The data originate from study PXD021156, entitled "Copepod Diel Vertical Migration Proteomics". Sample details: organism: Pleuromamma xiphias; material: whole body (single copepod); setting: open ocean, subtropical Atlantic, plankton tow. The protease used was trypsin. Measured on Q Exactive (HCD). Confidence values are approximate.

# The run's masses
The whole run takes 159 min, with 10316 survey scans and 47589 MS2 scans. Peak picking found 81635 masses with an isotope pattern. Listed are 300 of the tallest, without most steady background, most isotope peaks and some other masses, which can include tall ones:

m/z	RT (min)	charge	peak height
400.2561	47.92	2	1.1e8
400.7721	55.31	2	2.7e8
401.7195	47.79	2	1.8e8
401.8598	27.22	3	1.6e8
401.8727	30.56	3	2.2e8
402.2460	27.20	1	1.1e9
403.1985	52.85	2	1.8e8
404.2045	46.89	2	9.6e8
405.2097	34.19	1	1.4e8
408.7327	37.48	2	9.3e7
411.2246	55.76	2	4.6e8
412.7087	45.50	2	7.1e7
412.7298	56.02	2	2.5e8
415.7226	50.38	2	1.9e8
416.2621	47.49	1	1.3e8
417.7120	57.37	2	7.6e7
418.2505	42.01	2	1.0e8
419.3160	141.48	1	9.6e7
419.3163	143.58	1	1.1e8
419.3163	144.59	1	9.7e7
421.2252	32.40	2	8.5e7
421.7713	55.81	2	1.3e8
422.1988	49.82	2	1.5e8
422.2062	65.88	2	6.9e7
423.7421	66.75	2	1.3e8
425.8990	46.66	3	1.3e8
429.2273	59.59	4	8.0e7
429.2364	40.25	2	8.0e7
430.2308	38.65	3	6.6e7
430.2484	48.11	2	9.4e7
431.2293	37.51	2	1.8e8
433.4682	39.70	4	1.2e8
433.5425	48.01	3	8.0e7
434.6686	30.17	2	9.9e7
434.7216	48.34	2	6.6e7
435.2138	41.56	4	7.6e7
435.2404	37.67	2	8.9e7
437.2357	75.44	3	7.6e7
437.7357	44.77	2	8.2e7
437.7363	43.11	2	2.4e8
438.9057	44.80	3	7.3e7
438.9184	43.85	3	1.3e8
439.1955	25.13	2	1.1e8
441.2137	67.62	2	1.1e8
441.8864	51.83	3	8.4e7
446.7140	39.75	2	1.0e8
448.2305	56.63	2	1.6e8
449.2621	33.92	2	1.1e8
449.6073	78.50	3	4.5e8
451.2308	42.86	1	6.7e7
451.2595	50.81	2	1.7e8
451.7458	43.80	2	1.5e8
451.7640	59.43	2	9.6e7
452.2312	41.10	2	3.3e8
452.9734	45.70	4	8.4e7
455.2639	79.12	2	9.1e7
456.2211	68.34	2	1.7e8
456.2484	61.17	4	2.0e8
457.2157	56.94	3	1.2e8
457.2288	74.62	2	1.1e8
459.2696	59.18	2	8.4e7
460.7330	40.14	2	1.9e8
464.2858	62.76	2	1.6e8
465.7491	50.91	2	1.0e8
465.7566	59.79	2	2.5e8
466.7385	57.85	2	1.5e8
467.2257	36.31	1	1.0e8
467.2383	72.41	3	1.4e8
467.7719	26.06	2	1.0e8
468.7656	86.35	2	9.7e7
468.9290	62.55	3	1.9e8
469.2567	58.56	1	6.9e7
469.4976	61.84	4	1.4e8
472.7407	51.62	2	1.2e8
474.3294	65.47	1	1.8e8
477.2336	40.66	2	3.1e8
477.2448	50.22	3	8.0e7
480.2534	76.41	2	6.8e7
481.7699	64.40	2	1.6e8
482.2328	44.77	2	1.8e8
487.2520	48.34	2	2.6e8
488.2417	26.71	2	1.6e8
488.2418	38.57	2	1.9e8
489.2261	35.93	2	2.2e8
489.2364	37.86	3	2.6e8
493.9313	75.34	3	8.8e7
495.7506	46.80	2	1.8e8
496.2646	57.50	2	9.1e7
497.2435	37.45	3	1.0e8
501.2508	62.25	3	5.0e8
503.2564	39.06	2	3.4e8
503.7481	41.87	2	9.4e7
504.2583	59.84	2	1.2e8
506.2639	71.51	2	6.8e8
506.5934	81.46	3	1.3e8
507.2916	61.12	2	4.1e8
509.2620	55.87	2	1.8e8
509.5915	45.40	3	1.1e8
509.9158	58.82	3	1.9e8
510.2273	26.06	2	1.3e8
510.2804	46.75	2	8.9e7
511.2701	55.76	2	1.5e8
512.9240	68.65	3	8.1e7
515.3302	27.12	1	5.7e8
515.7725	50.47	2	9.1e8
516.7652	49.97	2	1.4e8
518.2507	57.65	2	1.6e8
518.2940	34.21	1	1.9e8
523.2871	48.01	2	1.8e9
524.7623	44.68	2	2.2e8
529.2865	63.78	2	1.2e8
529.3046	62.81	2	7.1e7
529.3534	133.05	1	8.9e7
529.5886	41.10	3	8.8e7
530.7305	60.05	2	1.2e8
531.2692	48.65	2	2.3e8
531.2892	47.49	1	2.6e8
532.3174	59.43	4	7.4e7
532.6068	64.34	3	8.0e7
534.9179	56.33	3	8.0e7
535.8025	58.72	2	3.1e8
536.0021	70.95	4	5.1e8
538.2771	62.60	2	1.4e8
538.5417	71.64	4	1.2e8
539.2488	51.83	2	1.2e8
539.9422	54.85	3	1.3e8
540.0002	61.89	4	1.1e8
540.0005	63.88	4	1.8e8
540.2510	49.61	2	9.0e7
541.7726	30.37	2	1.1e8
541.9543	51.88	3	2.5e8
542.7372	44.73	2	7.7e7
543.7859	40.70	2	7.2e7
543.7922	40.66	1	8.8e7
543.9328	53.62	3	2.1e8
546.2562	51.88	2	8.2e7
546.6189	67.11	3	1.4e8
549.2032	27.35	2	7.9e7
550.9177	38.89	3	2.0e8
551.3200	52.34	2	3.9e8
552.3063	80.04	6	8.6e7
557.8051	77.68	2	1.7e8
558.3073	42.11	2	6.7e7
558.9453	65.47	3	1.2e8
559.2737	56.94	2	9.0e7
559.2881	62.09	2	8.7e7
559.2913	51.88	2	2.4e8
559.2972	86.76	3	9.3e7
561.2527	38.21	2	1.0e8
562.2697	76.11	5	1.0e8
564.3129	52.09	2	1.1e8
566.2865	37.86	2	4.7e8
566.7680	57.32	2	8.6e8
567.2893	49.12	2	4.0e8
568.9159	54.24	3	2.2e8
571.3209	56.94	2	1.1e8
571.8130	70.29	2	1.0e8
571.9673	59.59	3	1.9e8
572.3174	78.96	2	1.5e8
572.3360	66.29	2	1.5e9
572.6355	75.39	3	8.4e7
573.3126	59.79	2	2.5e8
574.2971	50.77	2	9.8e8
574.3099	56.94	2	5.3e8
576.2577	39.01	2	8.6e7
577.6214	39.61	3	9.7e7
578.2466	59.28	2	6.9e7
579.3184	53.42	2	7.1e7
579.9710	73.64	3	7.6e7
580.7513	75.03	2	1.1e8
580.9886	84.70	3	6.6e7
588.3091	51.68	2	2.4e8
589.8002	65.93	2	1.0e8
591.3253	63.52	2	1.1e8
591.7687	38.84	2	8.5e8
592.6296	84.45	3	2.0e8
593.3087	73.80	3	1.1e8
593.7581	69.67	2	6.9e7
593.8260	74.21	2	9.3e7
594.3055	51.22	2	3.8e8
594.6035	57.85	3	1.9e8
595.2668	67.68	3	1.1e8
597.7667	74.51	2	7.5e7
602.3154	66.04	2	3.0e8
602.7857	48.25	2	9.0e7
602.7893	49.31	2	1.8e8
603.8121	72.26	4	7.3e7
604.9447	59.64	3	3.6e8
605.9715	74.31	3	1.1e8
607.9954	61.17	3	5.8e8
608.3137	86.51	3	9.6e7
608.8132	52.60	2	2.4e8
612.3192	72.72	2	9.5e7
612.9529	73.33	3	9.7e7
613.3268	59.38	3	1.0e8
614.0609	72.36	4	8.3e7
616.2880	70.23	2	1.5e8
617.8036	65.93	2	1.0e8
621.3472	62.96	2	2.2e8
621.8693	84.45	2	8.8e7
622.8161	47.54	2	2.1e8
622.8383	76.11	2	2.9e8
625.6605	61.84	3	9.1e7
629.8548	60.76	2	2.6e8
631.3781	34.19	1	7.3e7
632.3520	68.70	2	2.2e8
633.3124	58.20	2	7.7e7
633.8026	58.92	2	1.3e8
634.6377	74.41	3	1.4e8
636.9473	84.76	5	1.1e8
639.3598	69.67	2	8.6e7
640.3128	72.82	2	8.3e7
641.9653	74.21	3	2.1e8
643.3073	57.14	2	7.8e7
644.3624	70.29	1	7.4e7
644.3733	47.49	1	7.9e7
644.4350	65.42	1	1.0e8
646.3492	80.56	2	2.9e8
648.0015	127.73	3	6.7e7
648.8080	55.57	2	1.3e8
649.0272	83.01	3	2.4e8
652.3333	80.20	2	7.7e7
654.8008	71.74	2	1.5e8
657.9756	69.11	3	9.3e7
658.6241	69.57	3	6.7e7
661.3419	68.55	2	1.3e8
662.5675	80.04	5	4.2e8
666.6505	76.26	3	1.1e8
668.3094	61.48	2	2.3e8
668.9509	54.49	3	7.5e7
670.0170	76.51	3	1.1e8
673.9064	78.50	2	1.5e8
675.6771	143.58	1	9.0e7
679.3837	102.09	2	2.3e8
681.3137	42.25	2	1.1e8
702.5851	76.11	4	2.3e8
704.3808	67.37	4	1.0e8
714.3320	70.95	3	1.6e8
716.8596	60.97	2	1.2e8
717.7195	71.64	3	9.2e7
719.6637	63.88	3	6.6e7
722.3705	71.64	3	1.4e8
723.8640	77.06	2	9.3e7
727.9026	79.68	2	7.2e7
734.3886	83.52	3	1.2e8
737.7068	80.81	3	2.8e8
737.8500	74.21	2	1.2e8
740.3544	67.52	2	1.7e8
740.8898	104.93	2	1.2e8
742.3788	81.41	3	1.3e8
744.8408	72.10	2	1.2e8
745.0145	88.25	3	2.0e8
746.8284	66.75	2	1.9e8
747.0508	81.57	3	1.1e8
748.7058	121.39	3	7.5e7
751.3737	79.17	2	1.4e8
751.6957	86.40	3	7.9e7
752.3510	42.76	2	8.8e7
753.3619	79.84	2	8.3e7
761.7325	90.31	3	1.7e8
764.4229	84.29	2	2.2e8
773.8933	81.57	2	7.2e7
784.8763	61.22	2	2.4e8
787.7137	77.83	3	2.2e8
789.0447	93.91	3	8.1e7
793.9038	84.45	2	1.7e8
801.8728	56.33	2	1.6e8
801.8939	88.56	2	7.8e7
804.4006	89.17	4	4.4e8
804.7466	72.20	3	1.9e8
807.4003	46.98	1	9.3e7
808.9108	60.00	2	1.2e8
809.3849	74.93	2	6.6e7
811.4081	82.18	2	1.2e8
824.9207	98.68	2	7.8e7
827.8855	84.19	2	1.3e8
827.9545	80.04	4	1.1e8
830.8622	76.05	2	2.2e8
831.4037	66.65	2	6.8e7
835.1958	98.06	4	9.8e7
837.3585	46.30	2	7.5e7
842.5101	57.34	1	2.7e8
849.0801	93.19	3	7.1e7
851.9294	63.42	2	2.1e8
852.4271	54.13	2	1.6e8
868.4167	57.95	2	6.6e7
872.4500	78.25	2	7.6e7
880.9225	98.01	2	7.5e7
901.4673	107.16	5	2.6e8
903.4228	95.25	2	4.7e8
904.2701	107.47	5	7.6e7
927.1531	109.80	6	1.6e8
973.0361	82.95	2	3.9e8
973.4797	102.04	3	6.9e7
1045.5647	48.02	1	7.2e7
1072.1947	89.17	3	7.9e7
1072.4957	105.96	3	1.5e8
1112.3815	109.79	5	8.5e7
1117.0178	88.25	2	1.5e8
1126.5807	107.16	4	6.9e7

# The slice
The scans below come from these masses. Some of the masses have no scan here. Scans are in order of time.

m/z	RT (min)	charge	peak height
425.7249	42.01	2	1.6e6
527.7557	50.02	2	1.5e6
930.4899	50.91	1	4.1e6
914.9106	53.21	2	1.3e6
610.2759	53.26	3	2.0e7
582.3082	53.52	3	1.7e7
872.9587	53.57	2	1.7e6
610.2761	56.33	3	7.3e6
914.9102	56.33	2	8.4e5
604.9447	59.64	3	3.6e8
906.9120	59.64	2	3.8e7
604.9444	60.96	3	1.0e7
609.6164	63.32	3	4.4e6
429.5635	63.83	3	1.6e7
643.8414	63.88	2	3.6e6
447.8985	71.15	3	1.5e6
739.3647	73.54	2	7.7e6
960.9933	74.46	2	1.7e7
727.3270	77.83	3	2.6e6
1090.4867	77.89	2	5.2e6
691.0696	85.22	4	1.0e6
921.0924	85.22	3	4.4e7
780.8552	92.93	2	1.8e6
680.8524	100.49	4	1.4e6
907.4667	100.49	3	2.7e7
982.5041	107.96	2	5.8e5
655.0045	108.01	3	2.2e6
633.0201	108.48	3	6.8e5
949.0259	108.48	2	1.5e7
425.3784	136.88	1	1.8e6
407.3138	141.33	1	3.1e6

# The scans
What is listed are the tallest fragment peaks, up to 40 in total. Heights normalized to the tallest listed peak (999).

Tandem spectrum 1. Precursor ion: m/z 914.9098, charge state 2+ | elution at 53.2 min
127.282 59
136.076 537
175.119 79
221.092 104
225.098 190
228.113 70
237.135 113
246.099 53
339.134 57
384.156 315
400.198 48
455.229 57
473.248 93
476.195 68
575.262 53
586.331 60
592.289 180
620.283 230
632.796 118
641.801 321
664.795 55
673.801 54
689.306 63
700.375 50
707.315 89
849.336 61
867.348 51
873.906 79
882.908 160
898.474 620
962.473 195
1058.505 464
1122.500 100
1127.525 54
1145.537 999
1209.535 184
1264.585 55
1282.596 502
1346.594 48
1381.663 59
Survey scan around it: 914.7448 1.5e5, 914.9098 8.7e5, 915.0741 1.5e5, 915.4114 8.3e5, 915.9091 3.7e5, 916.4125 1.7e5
Top candidate: YGYVHSC[+57.0215]PTNLGTGM[+15.9949]R, probable
Marked peaks: immonium Y 136.076, y1 175.119, b2 221.092, b3 384.156, int(YVH) 400.198, y5-CH4SO 473.248, y6-CH4SO 586.331, a5 592.289, b5 620.283, y12-CH4SO(2+) 641.801, y12-H2O(2+) 664.795, y12(2+) 673.801, b6-H2O 689.306, y7-CH4SO 700.375, b6 707.315, b7-H2O 849.336, b7 867.348, parent-CH4SO(2+) 882.908, y9-CH4SO 898.474, y9 962.473, y10-CH4SO 1058.505, y10 1122.500, y11-CH4SO 1145.537, y11 1209.535, y12-CH4SO 1282.596, y12 1346.594, y13-CH4SO 1381.663

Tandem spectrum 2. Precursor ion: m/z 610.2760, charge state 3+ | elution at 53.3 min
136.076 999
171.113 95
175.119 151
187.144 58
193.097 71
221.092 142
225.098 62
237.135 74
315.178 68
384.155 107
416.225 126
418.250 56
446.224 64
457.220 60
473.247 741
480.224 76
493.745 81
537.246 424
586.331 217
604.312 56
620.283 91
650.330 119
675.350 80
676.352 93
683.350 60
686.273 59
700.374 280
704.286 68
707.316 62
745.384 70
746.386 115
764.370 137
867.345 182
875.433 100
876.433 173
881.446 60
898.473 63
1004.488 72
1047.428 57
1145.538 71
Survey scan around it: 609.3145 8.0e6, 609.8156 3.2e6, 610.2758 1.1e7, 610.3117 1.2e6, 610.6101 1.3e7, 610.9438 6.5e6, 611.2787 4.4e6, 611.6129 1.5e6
The same neutral mass as scan 1, at another charge and at about the same time. Recurring here: that scan's b2, b3, b5, b6, b7 and y1.
Top candidate: YGYVHSC[+57.0215]PTNLGTGM[+15.9949]R, confident
Marked peaks: immonium Y 136.076, int(LG) 171.113, y1 175.119, a2 193.097, b2 221.092, int(HS) 225.098, int(VH) 237.135, y3-CH4SO 315.178, b3 384.155, y4-CH4SO 416.225, int(GYVH) 457.220, y5-CH4SO 473.247, y4 480.224, y5 537.246, y6-CH4SO 586.331, b5 620.283, y6 650.330, y7-CH4SO 700.374, b6 707.316, y7 764.370, b7 867.345, y9-CH4SO 898.473, b9-H2O 1047.428, y11-CH4SO 1145.538

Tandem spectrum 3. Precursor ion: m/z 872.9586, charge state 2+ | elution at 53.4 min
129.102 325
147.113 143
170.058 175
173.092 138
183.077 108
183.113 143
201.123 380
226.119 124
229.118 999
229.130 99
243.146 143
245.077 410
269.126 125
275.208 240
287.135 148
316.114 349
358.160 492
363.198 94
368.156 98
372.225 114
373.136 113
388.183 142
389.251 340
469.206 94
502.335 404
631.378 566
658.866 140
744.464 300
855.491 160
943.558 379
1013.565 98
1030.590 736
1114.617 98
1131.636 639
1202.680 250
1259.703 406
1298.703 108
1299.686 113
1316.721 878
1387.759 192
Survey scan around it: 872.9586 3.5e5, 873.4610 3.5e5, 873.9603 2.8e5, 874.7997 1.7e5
Top candidate: LDEAGGSTAAQVE[+14.0157]LNKK, possible
Marked peaks: y1-H2O 129.102, y1 147.113, int(TA) 173.092, a2 201.123, b2 229.118, int(NK) 243.146, int(DE) 245.077, y2 275.208, int(DEA) 316.114, b3 358.160, y3-NH3 372.225, int(DEAG) 373.136, y3 389.251, y4 502.335, y13(2+) 658.866, y6 744.464, y7-NH3 855.491, y8 943.558, y11 1202.680, y12 1259.703, y13-H2O 1298.703, y13-NH3 1299.686, y13 1316.721, y14 1387.759

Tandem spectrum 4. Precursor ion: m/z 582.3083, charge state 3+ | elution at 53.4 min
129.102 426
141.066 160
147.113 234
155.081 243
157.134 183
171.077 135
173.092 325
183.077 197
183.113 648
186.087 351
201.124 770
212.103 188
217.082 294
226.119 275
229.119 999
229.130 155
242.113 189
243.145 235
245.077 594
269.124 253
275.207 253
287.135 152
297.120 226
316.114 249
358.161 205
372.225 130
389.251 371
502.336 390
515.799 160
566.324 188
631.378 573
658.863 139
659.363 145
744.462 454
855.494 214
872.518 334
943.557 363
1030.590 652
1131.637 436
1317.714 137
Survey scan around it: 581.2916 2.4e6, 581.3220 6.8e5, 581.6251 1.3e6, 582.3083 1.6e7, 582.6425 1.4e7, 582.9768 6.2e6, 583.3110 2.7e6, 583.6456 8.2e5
Top candidate: LDEAGGSTAAQVE[+14.0157]LNKK, possible
Marked peaks: y1-H2O 129.102, y1 147.113, int(AGG) 186.087, a2 201.124, b2 229.119, y2 275.207, int(DEA) 316.114, b3 358.161, y3-NH3 372.225, y3 389.251, y4 502.336, y13(2+) 658.863, y13(2+) M+1 659.363, y6 744.462, y7-NH3 855.494, y7 872.518, y8 943.557

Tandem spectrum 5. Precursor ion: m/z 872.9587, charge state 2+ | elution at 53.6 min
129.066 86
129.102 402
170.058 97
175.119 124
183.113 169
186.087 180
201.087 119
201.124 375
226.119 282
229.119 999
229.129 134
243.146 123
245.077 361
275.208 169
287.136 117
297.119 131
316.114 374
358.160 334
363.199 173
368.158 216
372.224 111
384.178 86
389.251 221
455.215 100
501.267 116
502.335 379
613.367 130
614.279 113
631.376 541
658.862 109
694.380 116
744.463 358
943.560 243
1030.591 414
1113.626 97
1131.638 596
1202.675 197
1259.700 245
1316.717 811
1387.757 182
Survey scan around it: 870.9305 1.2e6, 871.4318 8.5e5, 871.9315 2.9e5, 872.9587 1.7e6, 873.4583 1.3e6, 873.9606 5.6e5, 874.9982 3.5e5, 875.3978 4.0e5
Top candidate: LDEAGGSTAAQVE[+14.0157]LNKK, unlikely
Marked peaks: int(AG) 129.066, y1-H2O 129.102, int(AGG) 186.087, int(EA) 201.087, a2 201.124, b2 229.119, int(NK) 243.146, int(DE) 245.077, y2 275.208, int(DEA) 316.114, b3 358.160, y3-NH3 372.224, y3 389.251, y4 502.335, y13(2+) 658.862, y14(2+) 694.380, y6 744.463, y8 943.560, y11 1202.675, y12 1259.700, y13 1316.717, y14 1387.757

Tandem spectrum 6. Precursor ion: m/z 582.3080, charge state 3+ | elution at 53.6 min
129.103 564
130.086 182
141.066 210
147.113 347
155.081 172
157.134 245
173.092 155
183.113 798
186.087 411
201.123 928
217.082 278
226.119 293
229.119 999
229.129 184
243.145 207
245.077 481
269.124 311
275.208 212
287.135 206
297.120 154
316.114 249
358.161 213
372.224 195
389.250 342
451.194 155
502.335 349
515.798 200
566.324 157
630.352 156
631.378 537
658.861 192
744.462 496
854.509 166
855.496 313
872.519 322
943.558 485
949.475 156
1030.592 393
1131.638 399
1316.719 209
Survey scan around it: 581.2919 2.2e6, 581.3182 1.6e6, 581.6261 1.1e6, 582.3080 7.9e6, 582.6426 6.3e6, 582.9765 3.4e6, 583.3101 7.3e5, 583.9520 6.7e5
Top candidate: LDEAGGSTAAQVE[+14.0157]LNKK, possible
Marked peaks: y1-H2O 129.103, y1-NH3 130.086, y1 147.113, int(TA-H2O) 155.081, int(TA) 173.092, int(AGG) 186.087, a2 201.123, int(DE-CO) 217.082, b2 229.119, int(NK) 243.145, int(DE) 245.077, y2 275.208, int(DEA) 316.114, b3 358.161, y3-NH3 372.224, y3 389.250, y4 502.335, y12(2+) 630.352, y13(2+) 658.861, y6 744.462, y7-H2O 854.509, y7-NH3 855.496, y7 872.519, y8 943.558, y13 1316.719

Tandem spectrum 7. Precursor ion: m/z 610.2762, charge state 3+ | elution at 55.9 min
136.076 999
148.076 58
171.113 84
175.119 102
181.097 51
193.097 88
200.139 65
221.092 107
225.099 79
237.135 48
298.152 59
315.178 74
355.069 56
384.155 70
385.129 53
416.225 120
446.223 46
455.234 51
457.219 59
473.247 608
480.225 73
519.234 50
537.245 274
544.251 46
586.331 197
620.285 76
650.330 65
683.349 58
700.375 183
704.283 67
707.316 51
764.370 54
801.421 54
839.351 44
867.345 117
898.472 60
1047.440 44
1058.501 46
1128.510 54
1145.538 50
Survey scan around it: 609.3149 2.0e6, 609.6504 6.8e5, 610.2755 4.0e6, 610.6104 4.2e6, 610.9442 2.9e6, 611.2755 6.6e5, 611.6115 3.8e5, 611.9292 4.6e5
Same precursor as scan 2, but 3 min later. Shared peaks include scan 2's b5, b6, b7, y1, y4, y5, y6 and y7.
Top candidate: YGYVHSC[+57.0215]PTNLGTGM[+15.9949]R, confident
Marked peaks: immonium Y 136.076, int(LG) 171.113, y1 175.119, a2 193.097, b2 221.092, int(HS) 225.099, int(VH) 237.135, y3-CH4SO 315.178, b3 384.155, int(HSC[+57.0215]) 385.129, y4-CH4SO 416.225, int(GYVH) 457.219, y5-CH4SO 473.247, y4 480.225, y5-H2O 519.234, y5 537.245, y6-CH4SO 586.331, b5 620.285, y6 650.330, y7-CH4SO 700.375, b6 707.316, y7 764.370, y8-CH4SO 801.421, a7 839.351, b7 867.345, y9-CH4SO 898.472, b9-H2O 1047.440, y10-CH4SO 1058.501, y11-CH4SO 1145.538

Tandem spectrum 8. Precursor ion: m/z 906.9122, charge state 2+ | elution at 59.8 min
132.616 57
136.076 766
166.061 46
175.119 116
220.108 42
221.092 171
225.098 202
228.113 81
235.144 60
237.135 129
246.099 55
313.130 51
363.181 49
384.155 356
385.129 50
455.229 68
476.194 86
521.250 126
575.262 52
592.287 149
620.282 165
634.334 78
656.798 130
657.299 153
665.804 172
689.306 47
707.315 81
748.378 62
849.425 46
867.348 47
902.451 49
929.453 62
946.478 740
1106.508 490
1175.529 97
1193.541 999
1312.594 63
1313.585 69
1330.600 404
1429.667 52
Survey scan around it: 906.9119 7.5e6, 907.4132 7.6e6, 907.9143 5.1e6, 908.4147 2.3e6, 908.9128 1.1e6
Relative to scan 1, this peptide measures about 16.00 Da lighter. Shared peaks include that scan's b2, b3, b5, b6, b7 and y1. Shifted by that mass, divided by the ion's charge: scan 1's y9 to 946.478, y10 to 1106.508, y11 to 1193.541, y12 to 1330.600, y12(2+) to 665.804.
Top candidate: YGYVHSC[+57.0215]PTNLGTGMR, confident
Marked peaks: immonium Y 136.076, y1 175.119, b2 221.092, int(HS) 225.098, int(VH) 237.135, y3 363.181, b3 384.155, int(HSC[+57.0215]) 385.129, y5 521.250, a5 592.287, b5 620.282, y6 634.334, y12-H2O(2+) 656.798, y12-H2O(2+) M+1 657.299, y12(2+) 665.804, b6-H2O 689.306, b6 707.315, y7 748.378, y8 849.425, b7 867.348, y9-NH3 929.453, y9 946.478, y10 1106.508, y11-H2O 1175.529, y11 1193.541, y12-H2O 1312.594, y12-NH3 1313.585, y12 1330.600, y13 1429.667

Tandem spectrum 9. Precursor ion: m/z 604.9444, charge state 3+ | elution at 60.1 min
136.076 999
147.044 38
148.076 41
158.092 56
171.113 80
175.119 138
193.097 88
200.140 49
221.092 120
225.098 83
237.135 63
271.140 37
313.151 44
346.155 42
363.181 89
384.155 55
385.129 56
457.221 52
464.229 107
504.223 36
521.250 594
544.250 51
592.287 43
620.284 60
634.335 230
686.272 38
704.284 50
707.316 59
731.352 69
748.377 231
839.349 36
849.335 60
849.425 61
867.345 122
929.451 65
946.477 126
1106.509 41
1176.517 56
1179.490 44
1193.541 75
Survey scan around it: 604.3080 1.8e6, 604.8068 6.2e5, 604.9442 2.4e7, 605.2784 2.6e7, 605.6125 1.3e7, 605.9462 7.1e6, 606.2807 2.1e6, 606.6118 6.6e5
The same neutral mass as scan 8, at another charge and at about the same time. Recurring here: that scan's y3, y5, y6, y7, y8, y9, y10 and y11.
Top candidate: YGYVHSC[+57.0215]PTNLGTGMR, confident
Marked peaks: immonium Y 136.076, y1-NH3 158.092, int(LG) 171.113, y1 175.119, a2 193.097, b2 221.092, int(HS) 225.098, int(VH) 237.135, int(PTN) 313.151, y3-NH3 346.155, y3 363.181, b3 384.155, int(HSC[+57.0215]) 385.129, int(GYVH) 457.221, y4 464.229, y5-NH3 504.223, y5 521.250, a5 592.287, b5 620.284, y6 634.335, b6 707.316, y7-NH3 731.352, y7 748.377, a7 839.349, b7-H2O 849.335, y8 849.425, b7 867.345, y9-NH3 929.451, y9 946.477, y10 1106.509, y11-NH3 1176.517, b10 1179.490, y11 1193.541

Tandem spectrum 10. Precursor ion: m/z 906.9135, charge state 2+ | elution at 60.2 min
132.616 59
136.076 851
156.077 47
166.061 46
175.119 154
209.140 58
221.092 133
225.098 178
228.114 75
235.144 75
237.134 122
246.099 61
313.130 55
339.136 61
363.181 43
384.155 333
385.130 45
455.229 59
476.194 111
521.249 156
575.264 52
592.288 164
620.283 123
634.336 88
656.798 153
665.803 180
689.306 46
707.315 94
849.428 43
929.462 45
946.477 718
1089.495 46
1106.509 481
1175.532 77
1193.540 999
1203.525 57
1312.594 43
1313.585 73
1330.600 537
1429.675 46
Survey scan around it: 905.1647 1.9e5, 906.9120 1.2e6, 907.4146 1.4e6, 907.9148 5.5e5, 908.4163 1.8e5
Same neutral mass as scan 9, in a different charge state and at about the same time. The peaks in common include that scan's y1, y3, y5, y6, y8, y9, y10 and y11.
Top candidate: YGYVHSC[+57.0215]PTNLGTGMR, confident
Marked peaks: immonium Y 136.076, y1 175.119, int(VH-CO) 209.140, b2 221.092, int(HS) 225.098, int(VH) 237.134, y3 363.181, b3 384.155, int(HSC[+57.0215]) 385.130, y5 521.249, a5 592.288, b5 620.283, y6 634.336, y12-H2O(2+) 656.798, y12(2+) 665.803, b6-H2O 689.306, b6 707.315, y8 849.428, y9 946.477, y10 1106.509, y11-H2O 1175.532, y11 1193.540, y12-H2O 1312.594, y12 1330.600, y13 1429.675

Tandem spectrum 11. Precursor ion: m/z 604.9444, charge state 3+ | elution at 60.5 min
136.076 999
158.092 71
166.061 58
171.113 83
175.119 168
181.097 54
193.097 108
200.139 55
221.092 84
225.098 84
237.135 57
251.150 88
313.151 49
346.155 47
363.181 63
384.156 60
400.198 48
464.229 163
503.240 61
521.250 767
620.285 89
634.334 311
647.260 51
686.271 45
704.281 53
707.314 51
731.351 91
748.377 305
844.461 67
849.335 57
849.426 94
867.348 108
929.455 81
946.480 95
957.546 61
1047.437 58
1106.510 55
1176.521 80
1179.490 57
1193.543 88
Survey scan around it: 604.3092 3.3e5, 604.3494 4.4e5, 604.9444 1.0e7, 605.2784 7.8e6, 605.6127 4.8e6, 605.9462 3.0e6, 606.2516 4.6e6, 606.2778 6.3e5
Same precursor as scan 9 and at about the same time. The peaks in common include scan 9's y4, y5, y6, y7, y8, y9, y10 and y11.
Top candidate: YGYVHSC[+57.0215]PTNLGTGMR, confident
Marked peaks: immonium Y 136.076, y1-NH3 158.092, int(LG) 171.113, y1 175.119, a2 193.097, b2 221.092, int(HS) 225.098, int(VH) 237.135, int(PTN) 313.151, y3-NH3 346.155, y3 363.181, b3 384.156, int(YVH) 400.198, y4 464.229, y5-H2O 503.240, y5 521.250, b5 620.285, y6 634.334, b6 707.314, y7-NH3 731.351, y7 748.377, b7-H2O 849.335, y8 849.426, b7 867.348, y9-NH3 929.455, y9 946.480, b9-H2O 1047.437, y10 1106.510, y11-NH3 1176.521, b10 1179.490, y11 1193.543

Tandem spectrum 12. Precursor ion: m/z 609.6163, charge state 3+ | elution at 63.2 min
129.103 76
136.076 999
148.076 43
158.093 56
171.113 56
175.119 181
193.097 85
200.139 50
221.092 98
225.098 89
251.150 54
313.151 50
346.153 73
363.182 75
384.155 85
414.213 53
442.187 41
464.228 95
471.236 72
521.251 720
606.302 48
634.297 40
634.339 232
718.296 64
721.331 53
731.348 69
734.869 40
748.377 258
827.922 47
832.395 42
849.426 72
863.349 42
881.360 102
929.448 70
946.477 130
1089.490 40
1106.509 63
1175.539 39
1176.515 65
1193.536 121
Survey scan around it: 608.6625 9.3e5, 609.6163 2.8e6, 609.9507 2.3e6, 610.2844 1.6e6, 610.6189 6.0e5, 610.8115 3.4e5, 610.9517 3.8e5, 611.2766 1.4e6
Top candidate: YGYIHSC[+57.0215]PTNLGTGMR, confident
Marked peaks: immonium Y 136.076, y1-NH3 158.093, int(LG) 171.113, y1 175.119, a2 193.097, b2 221.092, int(HS) 225.098, int(IH) 251.150, int(PTN) 313.151, y3-NH3 346.153, y3 363.182, b3 384.155, int(YIH) 414.213, y4 464.228, int(GYIH) 471.236, y5 521.251, a5 606.302, b5 634.297, y6 634.339, b6 721.331, y7-NH3 731.348, y7 748.377, y15(2+) 832.395, y8 849.426, b7-H2O 863.349, b7 881.360, y9-NH3 929.448, y9 946.477, y10-NH3 1089.490, y10 1106.509, y11-H2O 1175.539, y11-NH3 1176.515, y11 1193.536

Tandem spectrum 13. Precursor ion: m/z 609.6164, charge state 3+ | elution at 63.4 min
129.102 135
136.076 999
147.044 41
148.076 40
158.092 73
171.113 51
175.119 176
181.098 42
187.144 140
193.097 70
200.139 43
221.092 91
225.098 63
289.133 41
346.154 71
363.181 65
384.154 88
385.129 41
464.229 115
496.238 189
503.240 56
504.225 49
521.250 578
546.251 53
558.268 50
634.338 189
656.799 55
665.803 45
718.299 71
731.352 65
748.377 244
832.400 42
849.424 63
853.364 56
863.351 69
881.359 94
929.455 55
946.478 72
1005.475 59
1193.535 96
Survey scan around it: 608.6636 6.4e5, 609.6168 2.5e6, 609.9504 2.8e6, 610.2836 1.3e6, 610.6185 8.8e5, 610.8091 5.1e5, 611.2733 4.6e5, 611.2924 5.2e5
The same precursor as scan 12 and at about the same time. Recurring here: that scan's y3, y4, y5, y6, y7, y8, y9 and y11.
Top candidate: YGYIHSC[+57.0215]PTNLGTGMR, confident
Marked peaks: immonium Y 136.076, y1-NH3 158.092, int(LG) 171.113, y1 175.119, a2 193.097, b2 221.092, int(HS) 225.098, y2-NH3 289.133, y3-NH3 346.154, y3 363.181, b3 384.154, int(HSC[+57.0215]) 385.129, y4 464.229, y5-H2O 503.240, y5-NH3 504.225, y5 521.250, y6 634.338, y12-H2O(2+) 656.799, y12(2+) 665.803, y7-NH3 731.352, y7 748.377, y8 849.424, a7 853.364, b7-H2O 863.351, b7 881.359, y9-NH3 929.455, y9 946.478, y11 1193.535

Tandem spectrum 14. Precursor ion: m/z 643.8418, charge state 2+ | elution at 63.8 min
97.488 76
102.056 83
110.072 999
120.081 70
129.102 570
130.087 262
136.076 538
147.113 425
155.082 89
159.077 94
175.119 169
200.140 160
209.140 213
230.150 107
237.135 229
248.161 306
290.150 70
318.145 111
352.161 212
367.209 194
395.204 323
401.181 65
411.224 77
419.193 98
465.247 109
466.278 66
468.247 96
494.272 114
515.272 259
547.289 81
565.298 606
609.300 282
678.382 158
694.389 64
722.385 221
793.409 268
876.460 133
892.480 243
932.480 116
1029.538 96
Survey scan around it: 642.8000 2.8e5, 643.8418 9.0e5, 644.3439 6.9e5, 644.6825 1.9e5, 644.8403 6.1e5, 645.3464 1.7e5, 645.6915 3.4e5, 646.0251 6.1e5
Top candidate: none found

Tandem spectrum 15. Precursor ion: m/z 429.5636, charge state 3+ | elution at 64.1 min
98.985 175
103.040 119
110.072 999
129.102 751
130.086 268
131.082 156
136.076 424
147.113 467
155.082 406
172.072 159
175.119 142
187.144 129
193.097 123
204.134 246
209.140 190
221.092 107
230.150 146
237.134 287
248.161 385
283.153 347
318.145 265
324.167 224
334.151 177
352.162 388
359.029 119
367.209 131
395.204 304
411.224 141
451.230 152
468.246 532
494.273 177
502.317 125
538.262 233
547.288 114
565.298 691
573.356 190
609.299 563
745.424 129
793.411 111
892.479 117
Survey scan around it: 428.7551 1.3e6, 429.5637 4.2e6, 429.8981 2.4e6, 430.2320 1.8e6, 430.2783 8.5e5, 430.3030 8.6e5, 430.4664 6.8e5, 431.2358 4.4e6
Top candidate: unassigned

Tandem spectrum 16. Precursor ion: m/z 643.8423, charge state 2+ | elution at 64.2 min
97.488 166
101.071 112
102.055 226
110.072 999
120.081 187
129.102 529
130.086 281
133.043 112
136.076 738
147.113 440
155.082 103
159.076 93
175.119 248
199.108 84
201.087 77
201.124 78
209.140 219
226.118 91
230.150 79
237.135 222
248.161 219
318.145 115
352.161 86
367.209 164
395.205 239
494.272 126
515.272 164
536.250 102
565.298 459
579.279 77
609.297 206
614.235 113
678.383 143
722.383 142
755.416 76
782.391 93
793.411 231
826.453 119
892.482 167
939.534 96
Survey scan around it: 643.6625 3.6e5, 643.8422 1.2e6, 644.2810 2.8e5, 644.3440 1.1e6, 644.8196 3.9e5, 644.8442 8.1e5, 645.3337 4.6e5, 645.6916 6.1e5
Top candidate: ASVHVDLP[+15.9949]GFTK, likely
Marked peaks: immonium H 110.072, immonium F 120.081, y1-H2O 129.102, y1-NH3 130.086, y1 147.113, b2 159.076, int(VH-CO) 209.140, a3 230.150, int(VH) 237.135, y2 248.161, int(P[+15.9949]GF) 318.145, int(HVD) 352.161, a4 367.209, b4 395.205, b5 494.272, y9(2+) 515.272, y5 565.298, b6 609.297, y6 678.383, b7 722.383, y7 793.411, y8 892.482

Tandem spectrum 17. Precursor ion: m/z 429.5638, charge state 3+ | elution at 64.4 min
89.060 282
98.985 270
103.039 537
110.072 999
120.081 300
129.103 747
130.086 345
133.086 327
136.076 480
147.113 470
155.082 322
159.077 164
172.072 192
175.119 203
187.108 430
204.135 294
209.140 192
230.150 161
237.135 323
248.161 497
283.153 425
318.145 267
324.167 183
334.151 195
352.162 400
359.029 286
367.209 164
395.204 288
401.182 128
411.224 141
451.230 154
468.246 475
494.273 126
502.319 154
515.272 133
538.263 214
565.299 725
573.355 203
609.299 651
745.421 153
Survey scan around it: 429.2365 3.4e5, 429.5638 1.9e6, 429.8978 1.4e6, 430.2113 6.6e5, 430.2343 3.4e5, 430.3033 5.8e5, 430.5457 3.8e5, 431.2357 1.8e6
Top candidate: unknown

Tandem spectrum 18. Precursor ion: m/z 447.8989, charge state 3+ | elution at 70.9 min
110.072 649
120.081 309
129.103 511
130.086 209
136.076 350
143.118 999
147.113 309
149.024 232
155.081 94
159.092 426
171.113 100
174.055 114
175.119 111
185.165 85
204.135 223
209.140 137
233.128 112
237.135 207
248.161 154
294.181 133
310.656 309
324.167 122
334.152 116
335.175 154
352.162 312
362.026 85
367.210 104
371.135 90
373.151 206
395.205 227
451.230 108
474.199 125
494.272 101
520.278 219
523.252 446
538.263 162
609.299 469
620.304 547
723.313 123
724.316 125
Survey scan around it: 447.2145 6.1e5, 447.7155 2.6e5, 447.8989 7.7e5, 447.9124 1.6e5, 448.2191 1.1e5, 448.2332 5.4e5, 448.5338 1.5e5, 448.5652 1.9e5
Top candidate: ASVHVDLPGW[+31.9898]TK, probable
Marked peaks: immonium H 110.072, y1-H2O 129.103, y1-NH3 130.086, y1 147.113, immonium W 159.092, y2 248.161, y5(2+) 310.656, int(SVH) 324.167, int(HVD) 352.162, a4 367.210, int(PGW[+31.9898]) 373.151, b4 395.205, int(VHVD) 451.230, int(PGW[+31.9898]T) 474.199, b5 494.272, y4 523.252, b6 609.299, y5 620.304

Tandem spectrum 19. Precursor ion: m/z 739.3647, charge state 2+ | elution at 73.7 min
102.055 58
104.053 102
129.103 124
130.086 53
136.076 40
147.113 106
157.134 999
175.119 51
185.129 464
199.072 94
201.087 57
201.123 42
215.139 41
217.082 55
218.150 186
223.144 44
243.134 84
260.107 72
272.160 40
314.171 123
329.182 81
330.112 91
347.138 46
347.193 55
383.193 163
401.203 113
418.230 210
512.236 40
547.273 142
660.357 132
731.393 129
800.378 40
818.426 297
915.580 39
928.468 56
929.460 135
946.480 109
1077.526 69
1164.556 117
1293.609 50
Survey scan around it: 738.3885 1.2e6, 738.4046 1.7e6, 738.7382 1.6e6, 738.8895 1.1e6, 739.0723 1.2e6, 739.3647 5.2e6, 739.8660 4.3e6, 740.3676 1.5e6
Top candidate: AIESMQASLEAEAK, confident
Marked peaks: immonium E 102.055, immonium M 104.053, y1-H2O 129.103, y1-NH3 130.086, y1 147.113, a2 157.134, b2 185.129, int(ES-H2O) 199.072, int(EA) 201.087, y2-NH3 201.123, int(IE-CO) 215.139, int(ES) 217.082, y2 218.150, int(IE) 243.134, int(MQ) 260.107, int(ASL) 272.160, b3 314.171, y3-H2O 329.182, int(SMQ) 347.138, y3 347.193, b4-H2O 383.193, b4 401.203, y4 418.230, y5 547.273, y6 660.357, y8 818.426, y9-H2O 928.468, y9-NH3 929.460, y9 946.480, y10 1077.526, y11 1164.556, y12 1293.609

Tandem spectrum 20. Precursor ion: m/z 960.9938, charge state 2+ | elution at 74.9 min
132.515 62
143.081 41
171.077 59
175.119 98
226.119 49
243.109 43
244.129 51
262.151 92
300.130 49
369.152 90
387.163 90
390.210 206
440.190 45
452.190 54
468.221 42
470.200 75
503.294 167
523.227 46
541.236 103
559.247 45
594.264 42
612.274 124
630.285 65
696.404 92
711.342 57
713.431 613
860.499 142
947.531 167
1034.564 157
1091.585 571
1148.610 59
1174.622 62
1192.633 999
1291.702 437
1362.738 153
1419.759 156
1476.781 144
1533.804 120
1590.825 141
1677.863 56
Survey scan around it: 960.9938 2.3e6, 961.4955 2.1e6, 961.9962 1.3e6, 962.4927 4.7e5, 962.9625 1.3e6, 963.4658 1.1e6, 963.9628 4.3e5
Top candidate: unassigned

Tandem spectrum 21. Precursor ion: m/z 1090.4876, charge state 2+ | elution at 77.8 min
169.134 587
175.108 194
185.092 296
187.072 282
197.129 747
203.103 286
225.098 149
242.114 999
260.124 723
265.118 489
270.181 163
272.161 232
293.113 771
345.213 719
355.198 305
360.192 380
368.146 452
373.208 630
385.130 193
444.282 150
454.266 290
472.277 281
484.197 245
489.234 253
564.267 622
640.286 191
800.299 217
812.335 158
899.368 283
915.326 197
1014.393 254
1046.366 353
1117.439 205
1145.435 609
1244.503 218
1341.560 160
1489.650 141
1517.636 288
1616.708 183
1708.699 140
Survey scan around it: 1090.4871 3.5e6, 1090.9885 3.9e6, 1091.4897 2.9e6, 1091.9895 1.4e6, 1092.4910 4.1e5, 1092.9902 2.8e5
Top candidate: TTGLVC[+57.0215]DSGDGVSHMVPVYEG, probable
Marked peaks: int(VP-CO) 169.134, a2 175.108, b2-H2O 185.092, y2-H2O 187.072, int(VP) 197.129, b2 203.103, int(SH) 225.098, b3-H2O 242.114, b3 260.124, int(YE-CO) 265.118, int(GLV) 270.181, int(TGL) 272.161, int(YE) 293.113, a4 345.213, b4-H2O 355.198, int(PVY) 360.192, y3 368.146, b4 373.208, a5 444.282, b5-H2O 454.266, b5 472.277, int(PVYE) 489.234, y5 564.267, a15 1489.650, b15 1517.636, b16 1616.708, y16 1708.699

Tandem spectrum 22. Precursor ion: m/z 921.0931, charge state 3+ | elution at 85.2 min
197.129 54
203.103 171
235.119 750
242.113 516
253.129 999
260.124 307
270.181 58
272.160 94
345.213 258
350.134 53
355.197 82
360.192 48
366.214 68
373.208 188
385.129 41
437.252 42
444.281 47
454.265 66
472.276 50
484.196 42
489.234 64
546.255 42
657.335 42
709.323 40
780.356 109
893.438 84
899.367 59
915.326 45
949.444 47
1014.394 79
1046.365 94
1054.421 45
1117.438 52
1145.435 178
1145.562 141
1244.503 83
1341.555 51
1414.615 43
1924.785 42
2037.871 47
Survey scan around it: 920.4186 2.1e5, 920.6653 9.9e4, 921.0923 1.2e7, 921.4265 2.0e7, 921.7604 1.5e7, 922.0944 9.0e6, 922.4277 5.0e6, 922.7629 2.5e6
Compared with scan 21, the neutral mass is about 581.30 Da heavier. Recurring here: that scan's b2, b3, b4 and b5. Shifted by that mass: scan 21's y3 to 949.444 (y8 here), y5 to 1145.562 (y10 here).
Top candidate: TTGLVC[+57.0215]DSGDGVSHMVPVYEGYALPH, probable
Marked peaks: int(VP) 197.129, b2 203.103, y2-H2O 235.119, b3-H2O 242.113, y2 253.129, b3 260.124, int(GLV) 270.181, int(TGL) 272.160, a4 345.213, int(YEG) 350.134, b4-H2O 355.197, int(PVY) 360.192, y3 366.214, b4 373.208, y4 437.252, a5 444.281, b5-H2O 454.265, b5 472.276, int(PVYE) 489.234, int(PVYEG) 546.255, y6 657.335, int(PVYEGY) 709.323, y8 949.444, y10 1145.562

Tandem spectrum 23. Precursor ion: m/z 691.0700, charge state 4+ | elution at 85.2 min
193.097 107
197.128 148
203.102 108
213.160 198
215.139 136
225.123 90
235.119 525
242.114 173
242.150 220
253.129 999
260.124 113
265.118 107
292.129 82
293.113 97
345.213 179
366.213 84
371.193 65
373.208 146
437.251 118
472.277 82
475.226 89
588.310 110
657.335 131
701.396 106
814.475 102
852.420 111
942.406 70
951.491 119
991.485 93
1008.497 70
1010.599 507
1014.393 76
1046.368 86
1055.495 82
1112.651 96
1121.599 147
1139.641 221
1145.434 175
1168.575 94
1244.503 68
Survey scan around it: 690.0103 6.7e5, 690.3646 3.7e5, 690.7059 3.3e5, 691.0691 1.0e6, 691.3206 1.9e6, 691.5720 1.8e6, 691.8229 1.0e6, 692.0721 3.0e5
The same neutral mass as scan 22, in a different charge state and at about the same time. The peaks in common include that scan's b2, b3, b4, b5, y2, y3, y4 and y6.
Top candidate: TTGLVC[+57.0215]DSGDGVSHMVPVYEGYALPH, probable
Marked peaks: b2 203.102, y2-H2O 235.119, b3-H2O 242.114, y2 253.129, b3 260.124, int(GYA) 292.129, a4 345.213, y3 366.213, b4 373.208, y4 437.251, b5 472.277, y8(2+) 475.226, y6 657.335

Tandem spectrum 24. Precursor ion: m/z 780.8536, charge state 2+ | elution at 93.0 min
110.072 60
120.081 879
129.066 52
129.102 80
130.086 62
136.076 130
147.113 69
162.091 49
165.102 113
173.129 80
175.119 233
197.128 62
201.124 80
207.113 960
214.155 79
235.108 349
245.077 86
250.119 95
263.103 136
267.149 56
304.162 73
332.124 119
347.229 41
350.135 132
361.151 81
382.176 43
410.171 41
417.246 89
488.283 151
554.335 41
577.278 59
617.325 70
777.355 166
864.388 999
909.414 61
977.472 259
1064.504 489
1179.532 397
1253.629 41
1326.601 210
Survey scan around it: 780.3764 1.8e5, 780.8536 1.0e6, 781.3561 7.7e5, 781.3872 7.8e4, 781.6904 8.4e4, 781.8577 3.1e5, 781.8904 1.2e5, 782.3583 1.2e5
Top candidate: SFFDSISC[+57.0215]EAIER, confident
Marked peaks: immonium F 120.081, int(SI-CO) 173.129, y1 175.119, int(SI) 201.124, a2 207.113, b2 235.108, int(FD) 263.103, y2 304.162, int(FDS-H2O) 332.124, int(FDS) 350.135, b3 382.176, int(FFD) 410.171, y3 417.246, y4 488.283, y5 617.325, y6 777.355, y7 864.388, y8 977.472, y9 1064.504, y10 1179.532, y11 1326.601

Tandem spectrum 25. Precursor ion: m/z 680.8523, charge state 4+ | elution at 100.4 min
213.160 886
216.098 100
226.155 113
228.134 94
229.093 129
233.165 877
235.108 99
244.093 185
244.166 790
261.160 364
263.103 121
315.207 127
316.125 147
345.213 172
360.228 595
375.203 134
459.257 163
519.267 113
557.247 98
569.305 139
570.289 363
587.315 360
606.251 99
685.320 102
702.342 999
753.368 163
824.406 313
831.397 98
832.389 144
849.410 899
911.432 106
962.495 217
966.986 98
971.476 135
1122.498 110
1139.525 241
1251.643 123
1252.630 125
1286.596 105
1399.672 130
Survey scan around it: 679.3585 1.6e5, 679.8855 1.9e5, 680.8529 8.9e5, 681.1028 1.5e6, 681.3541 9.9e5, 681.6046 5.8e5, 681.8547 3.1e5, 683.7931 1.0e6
Top candidate: VIFINNSPAVNHYAAFLFDQNTPK, probable
Marked peaks: b2 213.160, int(NT) 216.098, y2-H2O 226.155, int(IN) 228.134, int(NN) 229.093, int(IF-CO) 233.165, int(YA) 235.108, int(DQ) 244.093, y2 244.166, int(IF) 261.160, int(FD) 263.103, int(NNS) 316.125, y3 345.213, b3 360.228, int(FIN) 375.203, y4 459.257, int(PAVNH) 519.267, y5-H2O 569.305, y5-NH3 570.289, y5 587.315, y6-NH3 685.320, y6 702.342, y14-H2O(2+) 824.406, y7-H2O 831.397, y7-NH3 832.389, y7 849.410, y8 962.495, y17(2+) 966.986, y11 1251.643

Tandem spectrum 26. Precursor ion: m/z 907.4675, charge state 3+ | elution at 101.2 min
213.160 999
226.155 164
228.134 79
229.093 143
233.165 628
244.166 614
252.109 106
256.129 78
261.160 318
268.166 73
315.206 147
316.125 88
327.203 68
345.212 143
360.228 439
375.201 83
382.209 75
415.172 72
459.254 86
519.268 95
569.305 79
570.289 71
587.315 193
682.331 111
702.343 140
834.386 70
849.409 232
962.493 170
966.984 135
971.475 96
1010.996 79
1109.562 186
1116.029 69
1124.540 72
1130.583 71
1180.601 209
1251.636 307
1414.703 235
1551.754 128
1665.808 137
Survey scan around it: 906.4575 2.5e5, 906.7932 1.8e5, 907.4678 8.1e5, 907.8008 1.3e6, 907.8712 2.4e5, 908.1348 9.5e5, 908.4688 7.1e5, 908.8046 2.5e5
Same neutral mass as scan 25, in a different charge state. Recurring here: scan 25's y3, y4, y5, y6, y7, y8, y11 and y17(2+).
Top candidate: VIFINNSPAVNHYAAFLFDQNTPK, confident
Marked peaks: b2 213.160, y2-H2O 226.155, int(IN) 228.134, int(NN) 229.093, int(IF-CO) 233.165, y2 244.166, int(NH) 252.109, int(SPA) 256.129, int(IF) 261.160, int(PAV) 268.166, int(NNS) 316.125, y3-H2O 327.203, y3 345.212, b3 360.228, int(FIN) 375.201, int(PAVN) 382.209, int(NHY) 415.172, y4 459.254, int(PAVNH) 519.268, y5-H2O 569.305, y5-NH3 570.289, y5 587.315, int(PAVNHY) 682.331, y6 702.343, y7 849.409, y8 962.493, y17(2+) 966.984, y9 1109.562, y20-NH3(2+) 1116.029, y20(2+) 1124.540, y10 1180.601, y11 1251.636, y12 1414.703, y13 1551.754, y14 1665.808

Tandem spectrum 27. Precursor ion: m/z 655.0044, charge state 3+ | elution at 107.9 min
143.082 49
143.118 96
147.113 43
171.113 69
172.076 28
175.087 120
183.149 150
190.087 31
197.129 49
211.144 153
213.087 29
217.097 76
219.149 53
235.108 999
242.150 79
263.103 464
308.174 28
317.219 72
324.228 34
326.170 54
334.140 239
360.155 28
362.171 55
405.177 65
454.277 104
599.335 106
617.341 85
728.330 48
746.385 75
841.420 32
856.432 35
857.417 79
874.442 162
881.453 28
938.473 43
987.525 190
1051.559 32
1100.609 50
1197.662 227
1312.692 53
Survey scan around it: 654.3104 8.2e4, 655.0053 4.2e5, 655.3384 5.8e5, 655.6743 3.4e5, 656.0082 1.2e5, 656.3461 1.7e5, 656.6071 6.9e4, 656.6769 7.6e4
Top candidate: DFAAVFDPIIQEYHGIK, possible; or DFAAVFDPLIQEYHGIK, possible
Mass alone cannot separate the I and L versions.
Marked peaks (best match): int(AA) 143.082, int(AV-CO) 143.118, y1 147.113, int(AV) 171.113, int(PI-CO) 183.149, int(PI) 211.144, int(DP) 213.087, a2 235.108, int(IQ) 242.150, b2 263.103, int(HGI) 308.174, y3 317.219, int(PII) 324.228, int(DPI) 326.170, b3 334.140, int(FDP) 360.155, int(VFD) 362.171, b4 405.177, y4 454.277, y10(2+) 599.335, y5 617.341, y6 746.385, y7-H2O 856.432, y7-NH3 857.417, y7 874.442, y8 987.525, y9 1100.609, y10 1197.662, y11 1312.692

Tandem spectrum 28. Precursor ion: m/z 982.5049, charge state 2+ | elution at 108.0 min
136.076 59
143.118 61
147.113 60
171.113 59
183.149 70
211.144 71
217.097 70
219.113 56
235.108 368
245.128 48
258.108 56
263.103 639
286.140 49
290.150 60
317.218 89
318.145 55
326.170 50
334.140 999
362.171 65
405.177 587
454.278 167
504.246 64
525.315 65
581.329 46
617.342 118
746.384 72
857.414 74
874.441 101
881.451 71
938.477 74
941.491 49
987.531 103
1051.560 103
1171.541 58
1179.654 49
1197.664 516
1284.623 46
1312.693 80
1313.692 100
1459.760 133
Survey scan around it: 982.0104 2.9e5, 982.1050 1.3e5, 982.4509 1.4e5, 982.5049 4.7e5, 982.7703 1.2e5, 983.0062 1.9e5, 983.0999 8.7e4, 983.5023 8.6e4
Top candidate: DFAAVFDPLIQEYHGIK picked at isotope +1, likely; or DFAAVFDPIIQEYHGIK picked at isotope +1, unlikely
Mass alone cannot separate the I and L versions.
Marked peaks (best match): immonium Y 136.076, int(AV-CO) 143.118, y1 147.113, int(AV) 171.113, int(PL-CO) 183.149, int(PL) 211.144, int(FA) 219.113, a2 235.108, int(QE) 258.108, b2 263.103, int(FAA) 290.150, y3 317.218, int(DPL) 326.170, b3 334.140, int(VFD) 362.171, b4 405.177, y4 454.278, b5 504.246, int(PLIQE) 581.329, y5 617.342, y6 746.384, y7-NH3 857.414, y7 874.441, y8 987.531, y10-H2O 1179.654, y10 1197.664, y11 1312.693, y11 M+1 1313.692, y12 1459.760

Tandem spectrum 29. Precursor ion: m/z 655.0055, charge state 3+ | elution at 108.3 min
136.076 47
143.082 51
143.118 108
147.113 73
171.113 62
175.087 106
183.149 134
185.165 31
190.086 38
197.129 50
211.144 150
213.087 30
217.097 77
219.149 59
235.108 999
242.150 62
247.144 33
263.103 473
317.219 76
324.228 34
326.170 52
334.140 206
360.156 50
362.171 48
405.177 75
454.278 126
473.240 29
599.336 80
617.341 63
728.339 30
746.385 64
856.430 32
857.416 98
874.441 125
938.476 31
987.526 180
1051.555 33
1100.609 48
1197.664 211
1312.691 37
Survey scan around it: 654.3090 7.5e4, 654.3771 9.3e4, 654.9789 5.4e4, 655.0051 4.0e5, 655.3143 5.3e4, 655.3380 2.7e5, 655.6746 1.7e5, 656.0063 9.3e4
Top candidate: DFAAVFDPIIQEYHGIK, possible; or DFAAVFDPLIQEYHGIK, possible
Mass alone cannot separate the I and L versions.
Marked peaks (best match): immonium Y 136.076, int(AA) 143.082, int(AV-CO) 143.118, y1 147.113, int(AV) 171.113, int(PI-CO) 183.149, int(PI) 211.144, int(DP) 213.087, int(VF-CO) 219.149, a2 235.108, int(IQ) 242.150, int(VF) 247.144, b2 263.103, y3 317.219, int(PII) 324.228, int(DPI) 326.170, b3 334.140, int(FDP) 360.156, int(VFD) 362.171, b4 405.177, y4 454.278, int(FDPI) 473.240, y10(2+) 599.336, y5 617.341, y6 746.385, y7-H2O 856.430, y7-NH3 857.416, y7 874.441, y8 987.526, y9 1100.609, y10 1197.664, y11 1312.691

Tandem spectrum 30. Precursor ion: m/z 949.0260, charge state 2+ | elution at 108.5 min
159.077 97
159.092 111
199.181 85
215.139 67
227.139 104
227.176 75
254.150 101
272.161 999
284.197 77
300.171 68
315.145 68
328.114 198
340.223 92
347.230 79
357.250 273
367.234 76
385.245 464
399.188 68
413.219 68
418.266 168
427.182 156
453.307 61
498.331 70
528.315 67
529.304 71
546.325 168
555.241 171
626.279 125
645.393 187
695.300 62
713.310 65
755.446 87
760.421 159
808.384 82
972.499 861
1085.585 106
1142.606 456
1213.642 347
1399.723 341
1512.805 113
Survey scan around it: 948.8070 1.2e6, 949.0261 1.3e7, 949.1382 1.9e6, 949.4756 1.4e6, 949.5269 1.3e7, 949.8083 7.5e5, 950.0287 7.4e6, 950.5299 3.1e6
Top candidate: TGLIIWAGLPDDVQASLK, confident
Marked peaks: b2 159.077, immonium W 159.092, int(LI-CO) 199.181, int(LI) 227.176, b3-H2O 254.150, b3 272.161, int(GLI) 284.197, int(IW) 300.171, int(WAG) 315.145, int(PDD) 328.114, y3 347.230, a4 357.250, b4-H2O 367.234, b4 385.245, y4 418.266, int(PDDV) 427.182, b5 498.331, y5-H2O 528.315, y5-NH3 529.304, y5 546.325, int(PDDVQ) 555.241, int(PDDVQA) 626.279, y6 645.393, b7 755.446, y7 760.421, y9 972.499, y10 1085.585, y11 1142.606, y12 1213.642, y13 1399.723, y14 1512.805

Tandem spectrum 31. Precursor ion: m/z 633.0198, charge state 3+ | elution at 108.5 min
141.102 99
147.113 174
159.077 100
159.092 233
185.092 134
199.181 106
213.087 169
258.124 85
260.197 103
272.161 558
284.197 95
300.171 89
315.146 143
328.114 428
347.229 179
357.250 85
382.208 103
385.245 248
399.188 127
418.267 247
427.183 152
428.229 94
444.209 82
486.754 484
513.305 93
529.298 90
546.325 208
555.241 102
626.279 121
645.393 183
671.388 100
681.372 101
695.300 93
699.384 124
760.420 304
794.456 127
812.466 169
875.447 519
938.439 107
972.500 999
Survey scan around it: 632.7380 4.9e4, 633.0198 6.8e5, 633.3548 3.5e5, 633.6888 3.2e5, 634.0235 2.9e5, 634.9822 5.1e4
Same neutral mass as scan 30, at another charge and at about the same time. Shared peaks include scan 30's b3, b4, y3, y4, y5, y6, y7 and y9.
Top candidate: TGLIIWAGLPDDVQASLK, confident
Marked peaks: y1 147.113, b2 159.077, immonium W 159.092, int(PD-CO) 185.092, int(PD) 213.087, int(WA) 258.124, y2 260.197, b3 272.161, int(GLI) 284.197, int(IW) 300.171, int(WAG) 315.146, int(PDD) 328.114, y3 347.229, a4 357.250, b4 385.245, y4 418.267, int(PDDV) 427.183, int(IWAG) 428.229, y9(2+) 486.754, y5-NH3 529.298, y5 546.325, int(PDDVQ) 555.241, int(PDDVQA) 626.279, y6 645.393, y7 760.420, b8-H2O 794.456, b8 812.466, y8 875.447, y9 972.500

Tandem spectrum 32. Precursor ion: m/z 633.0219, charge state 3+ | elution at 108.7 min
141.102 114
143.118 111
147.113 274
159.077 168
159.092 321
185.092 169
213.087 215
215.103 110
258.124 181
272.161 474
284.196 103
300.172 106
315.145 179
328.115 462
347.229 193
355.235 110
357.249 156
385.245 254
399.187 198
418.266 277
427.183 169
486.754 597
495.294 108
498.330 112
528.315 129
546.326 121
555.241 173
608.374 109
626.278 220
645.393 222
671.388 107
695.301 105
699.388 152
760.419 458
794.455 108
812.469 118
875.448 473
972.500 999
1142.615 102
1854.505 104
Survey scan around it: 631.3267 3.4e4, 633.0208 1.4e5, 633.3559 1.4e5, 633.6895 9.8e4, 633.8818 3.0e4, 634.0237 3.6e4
Same precursor as scan 31 and at about the same time. Recurring here: scan 31's y3, y4, y5, y6, y7, y8, y9 and y9(2+).
Top candidate: TGLIIWAGLPDDVQASLK, confident
Marked peaks: y1 147.113, b2 159.077, immonium W 159.092, int(PD-CO) 185.092, int(PD) 213.087, int(DV) 215.103, int(WA) 258.124, b3 272.161, int(GLI) 284.196, int(IW) 300.172, int(WAG) 315.145, int(PDD) 328.115, y3 347.229, a4 357.249, b4 385.245, y4 418.266, int(PDDV) 427.183, y9(2+) 486.754, b5 498.330, y5-H2O 528.315, y5 546.326, int(PDDVQ) 555.241, int(PDDVQA) 626.278, y6 645.393, y7 760.419, b8-H2O 794.455, b8 812.469, y8 875.448, y9 972.500, y11 1142.615

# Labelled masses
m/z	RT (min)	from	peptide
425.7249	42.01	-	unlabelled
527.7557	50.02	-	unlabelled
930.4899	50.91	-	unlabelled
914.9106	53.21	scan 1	YGYVHSC[+57.0215]PTNLGTGM[+15.9949]R
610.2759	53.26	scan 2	YGYVHSC[+57.0215]PTNLGTGM[+15.9949]R
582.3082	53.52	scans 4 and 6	LDEAGGSTAAQVE[+14.0157]LNKK (only a guess)
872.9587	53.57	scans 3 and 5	LDEAGGSTAAQVE[+14.0157]LNKK (uncertain)
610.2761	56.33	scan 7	YGYVHSC[+57.0215]PTNLGTGM[+15.9949]R
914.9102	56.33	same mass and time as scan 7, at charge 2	YGYVHSC[+57.0215]PTNLGTGM[+15.9949]R
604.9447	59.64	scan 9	YGYVHSC[+57.0215]PTNLGTGMR
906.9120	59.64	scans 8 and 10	YGYVHSC[+57.0215]PTNLGTGMR
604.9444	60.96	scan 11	YGYVHSC[+57.0215]PTNLGTGMR
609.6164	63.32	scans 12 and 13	YGYIHSC[+57.0215]PTNLGTGMR
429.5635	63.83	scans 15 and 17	unlabelled
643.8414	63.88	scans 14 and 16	ASVHVDLP[+15.9949]GFTK (uncertain)
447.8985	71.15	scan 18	ASVHVDLPGW[+31.9898]TK
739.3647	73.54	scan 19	AIESMQASLEAEAK
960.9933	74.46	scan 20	unlabelled
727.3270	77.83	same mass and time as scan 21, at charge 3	TTGLVC[+57.0215]DSGDGVSHMVPVYEG
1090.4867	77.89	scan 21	TTGLVC[+57.0215]DSGDGVSHMVPVYEG
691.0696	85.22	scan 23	TTGLVC[+57.0215]DSGDGVSHMVPVYEGYALPH
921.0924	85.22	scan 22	TTGLVC[+57.0215]DSGDGVSHMVPVYEGYALPH
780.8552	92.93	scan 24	SFFDSISC[+57.0215]EAIER
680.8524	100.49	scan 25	VIFINNSPAVNHYAAFLFDQNTPK
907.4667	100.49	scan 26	VIFINNSPAVNHYAAFLFDQNTPK
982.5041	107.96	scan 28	DFAAVFDPLIQEYHGIK picked at isotope +1 (I or L uncertain)
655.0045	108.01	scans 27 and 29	DFAAVFDPIIQEYHGIK (I or L uncertain)
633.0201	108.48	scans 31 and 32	TGLIIWAGLPDDVQASLK
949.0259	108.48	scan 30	TGLIIWAGLPDDVQASLK
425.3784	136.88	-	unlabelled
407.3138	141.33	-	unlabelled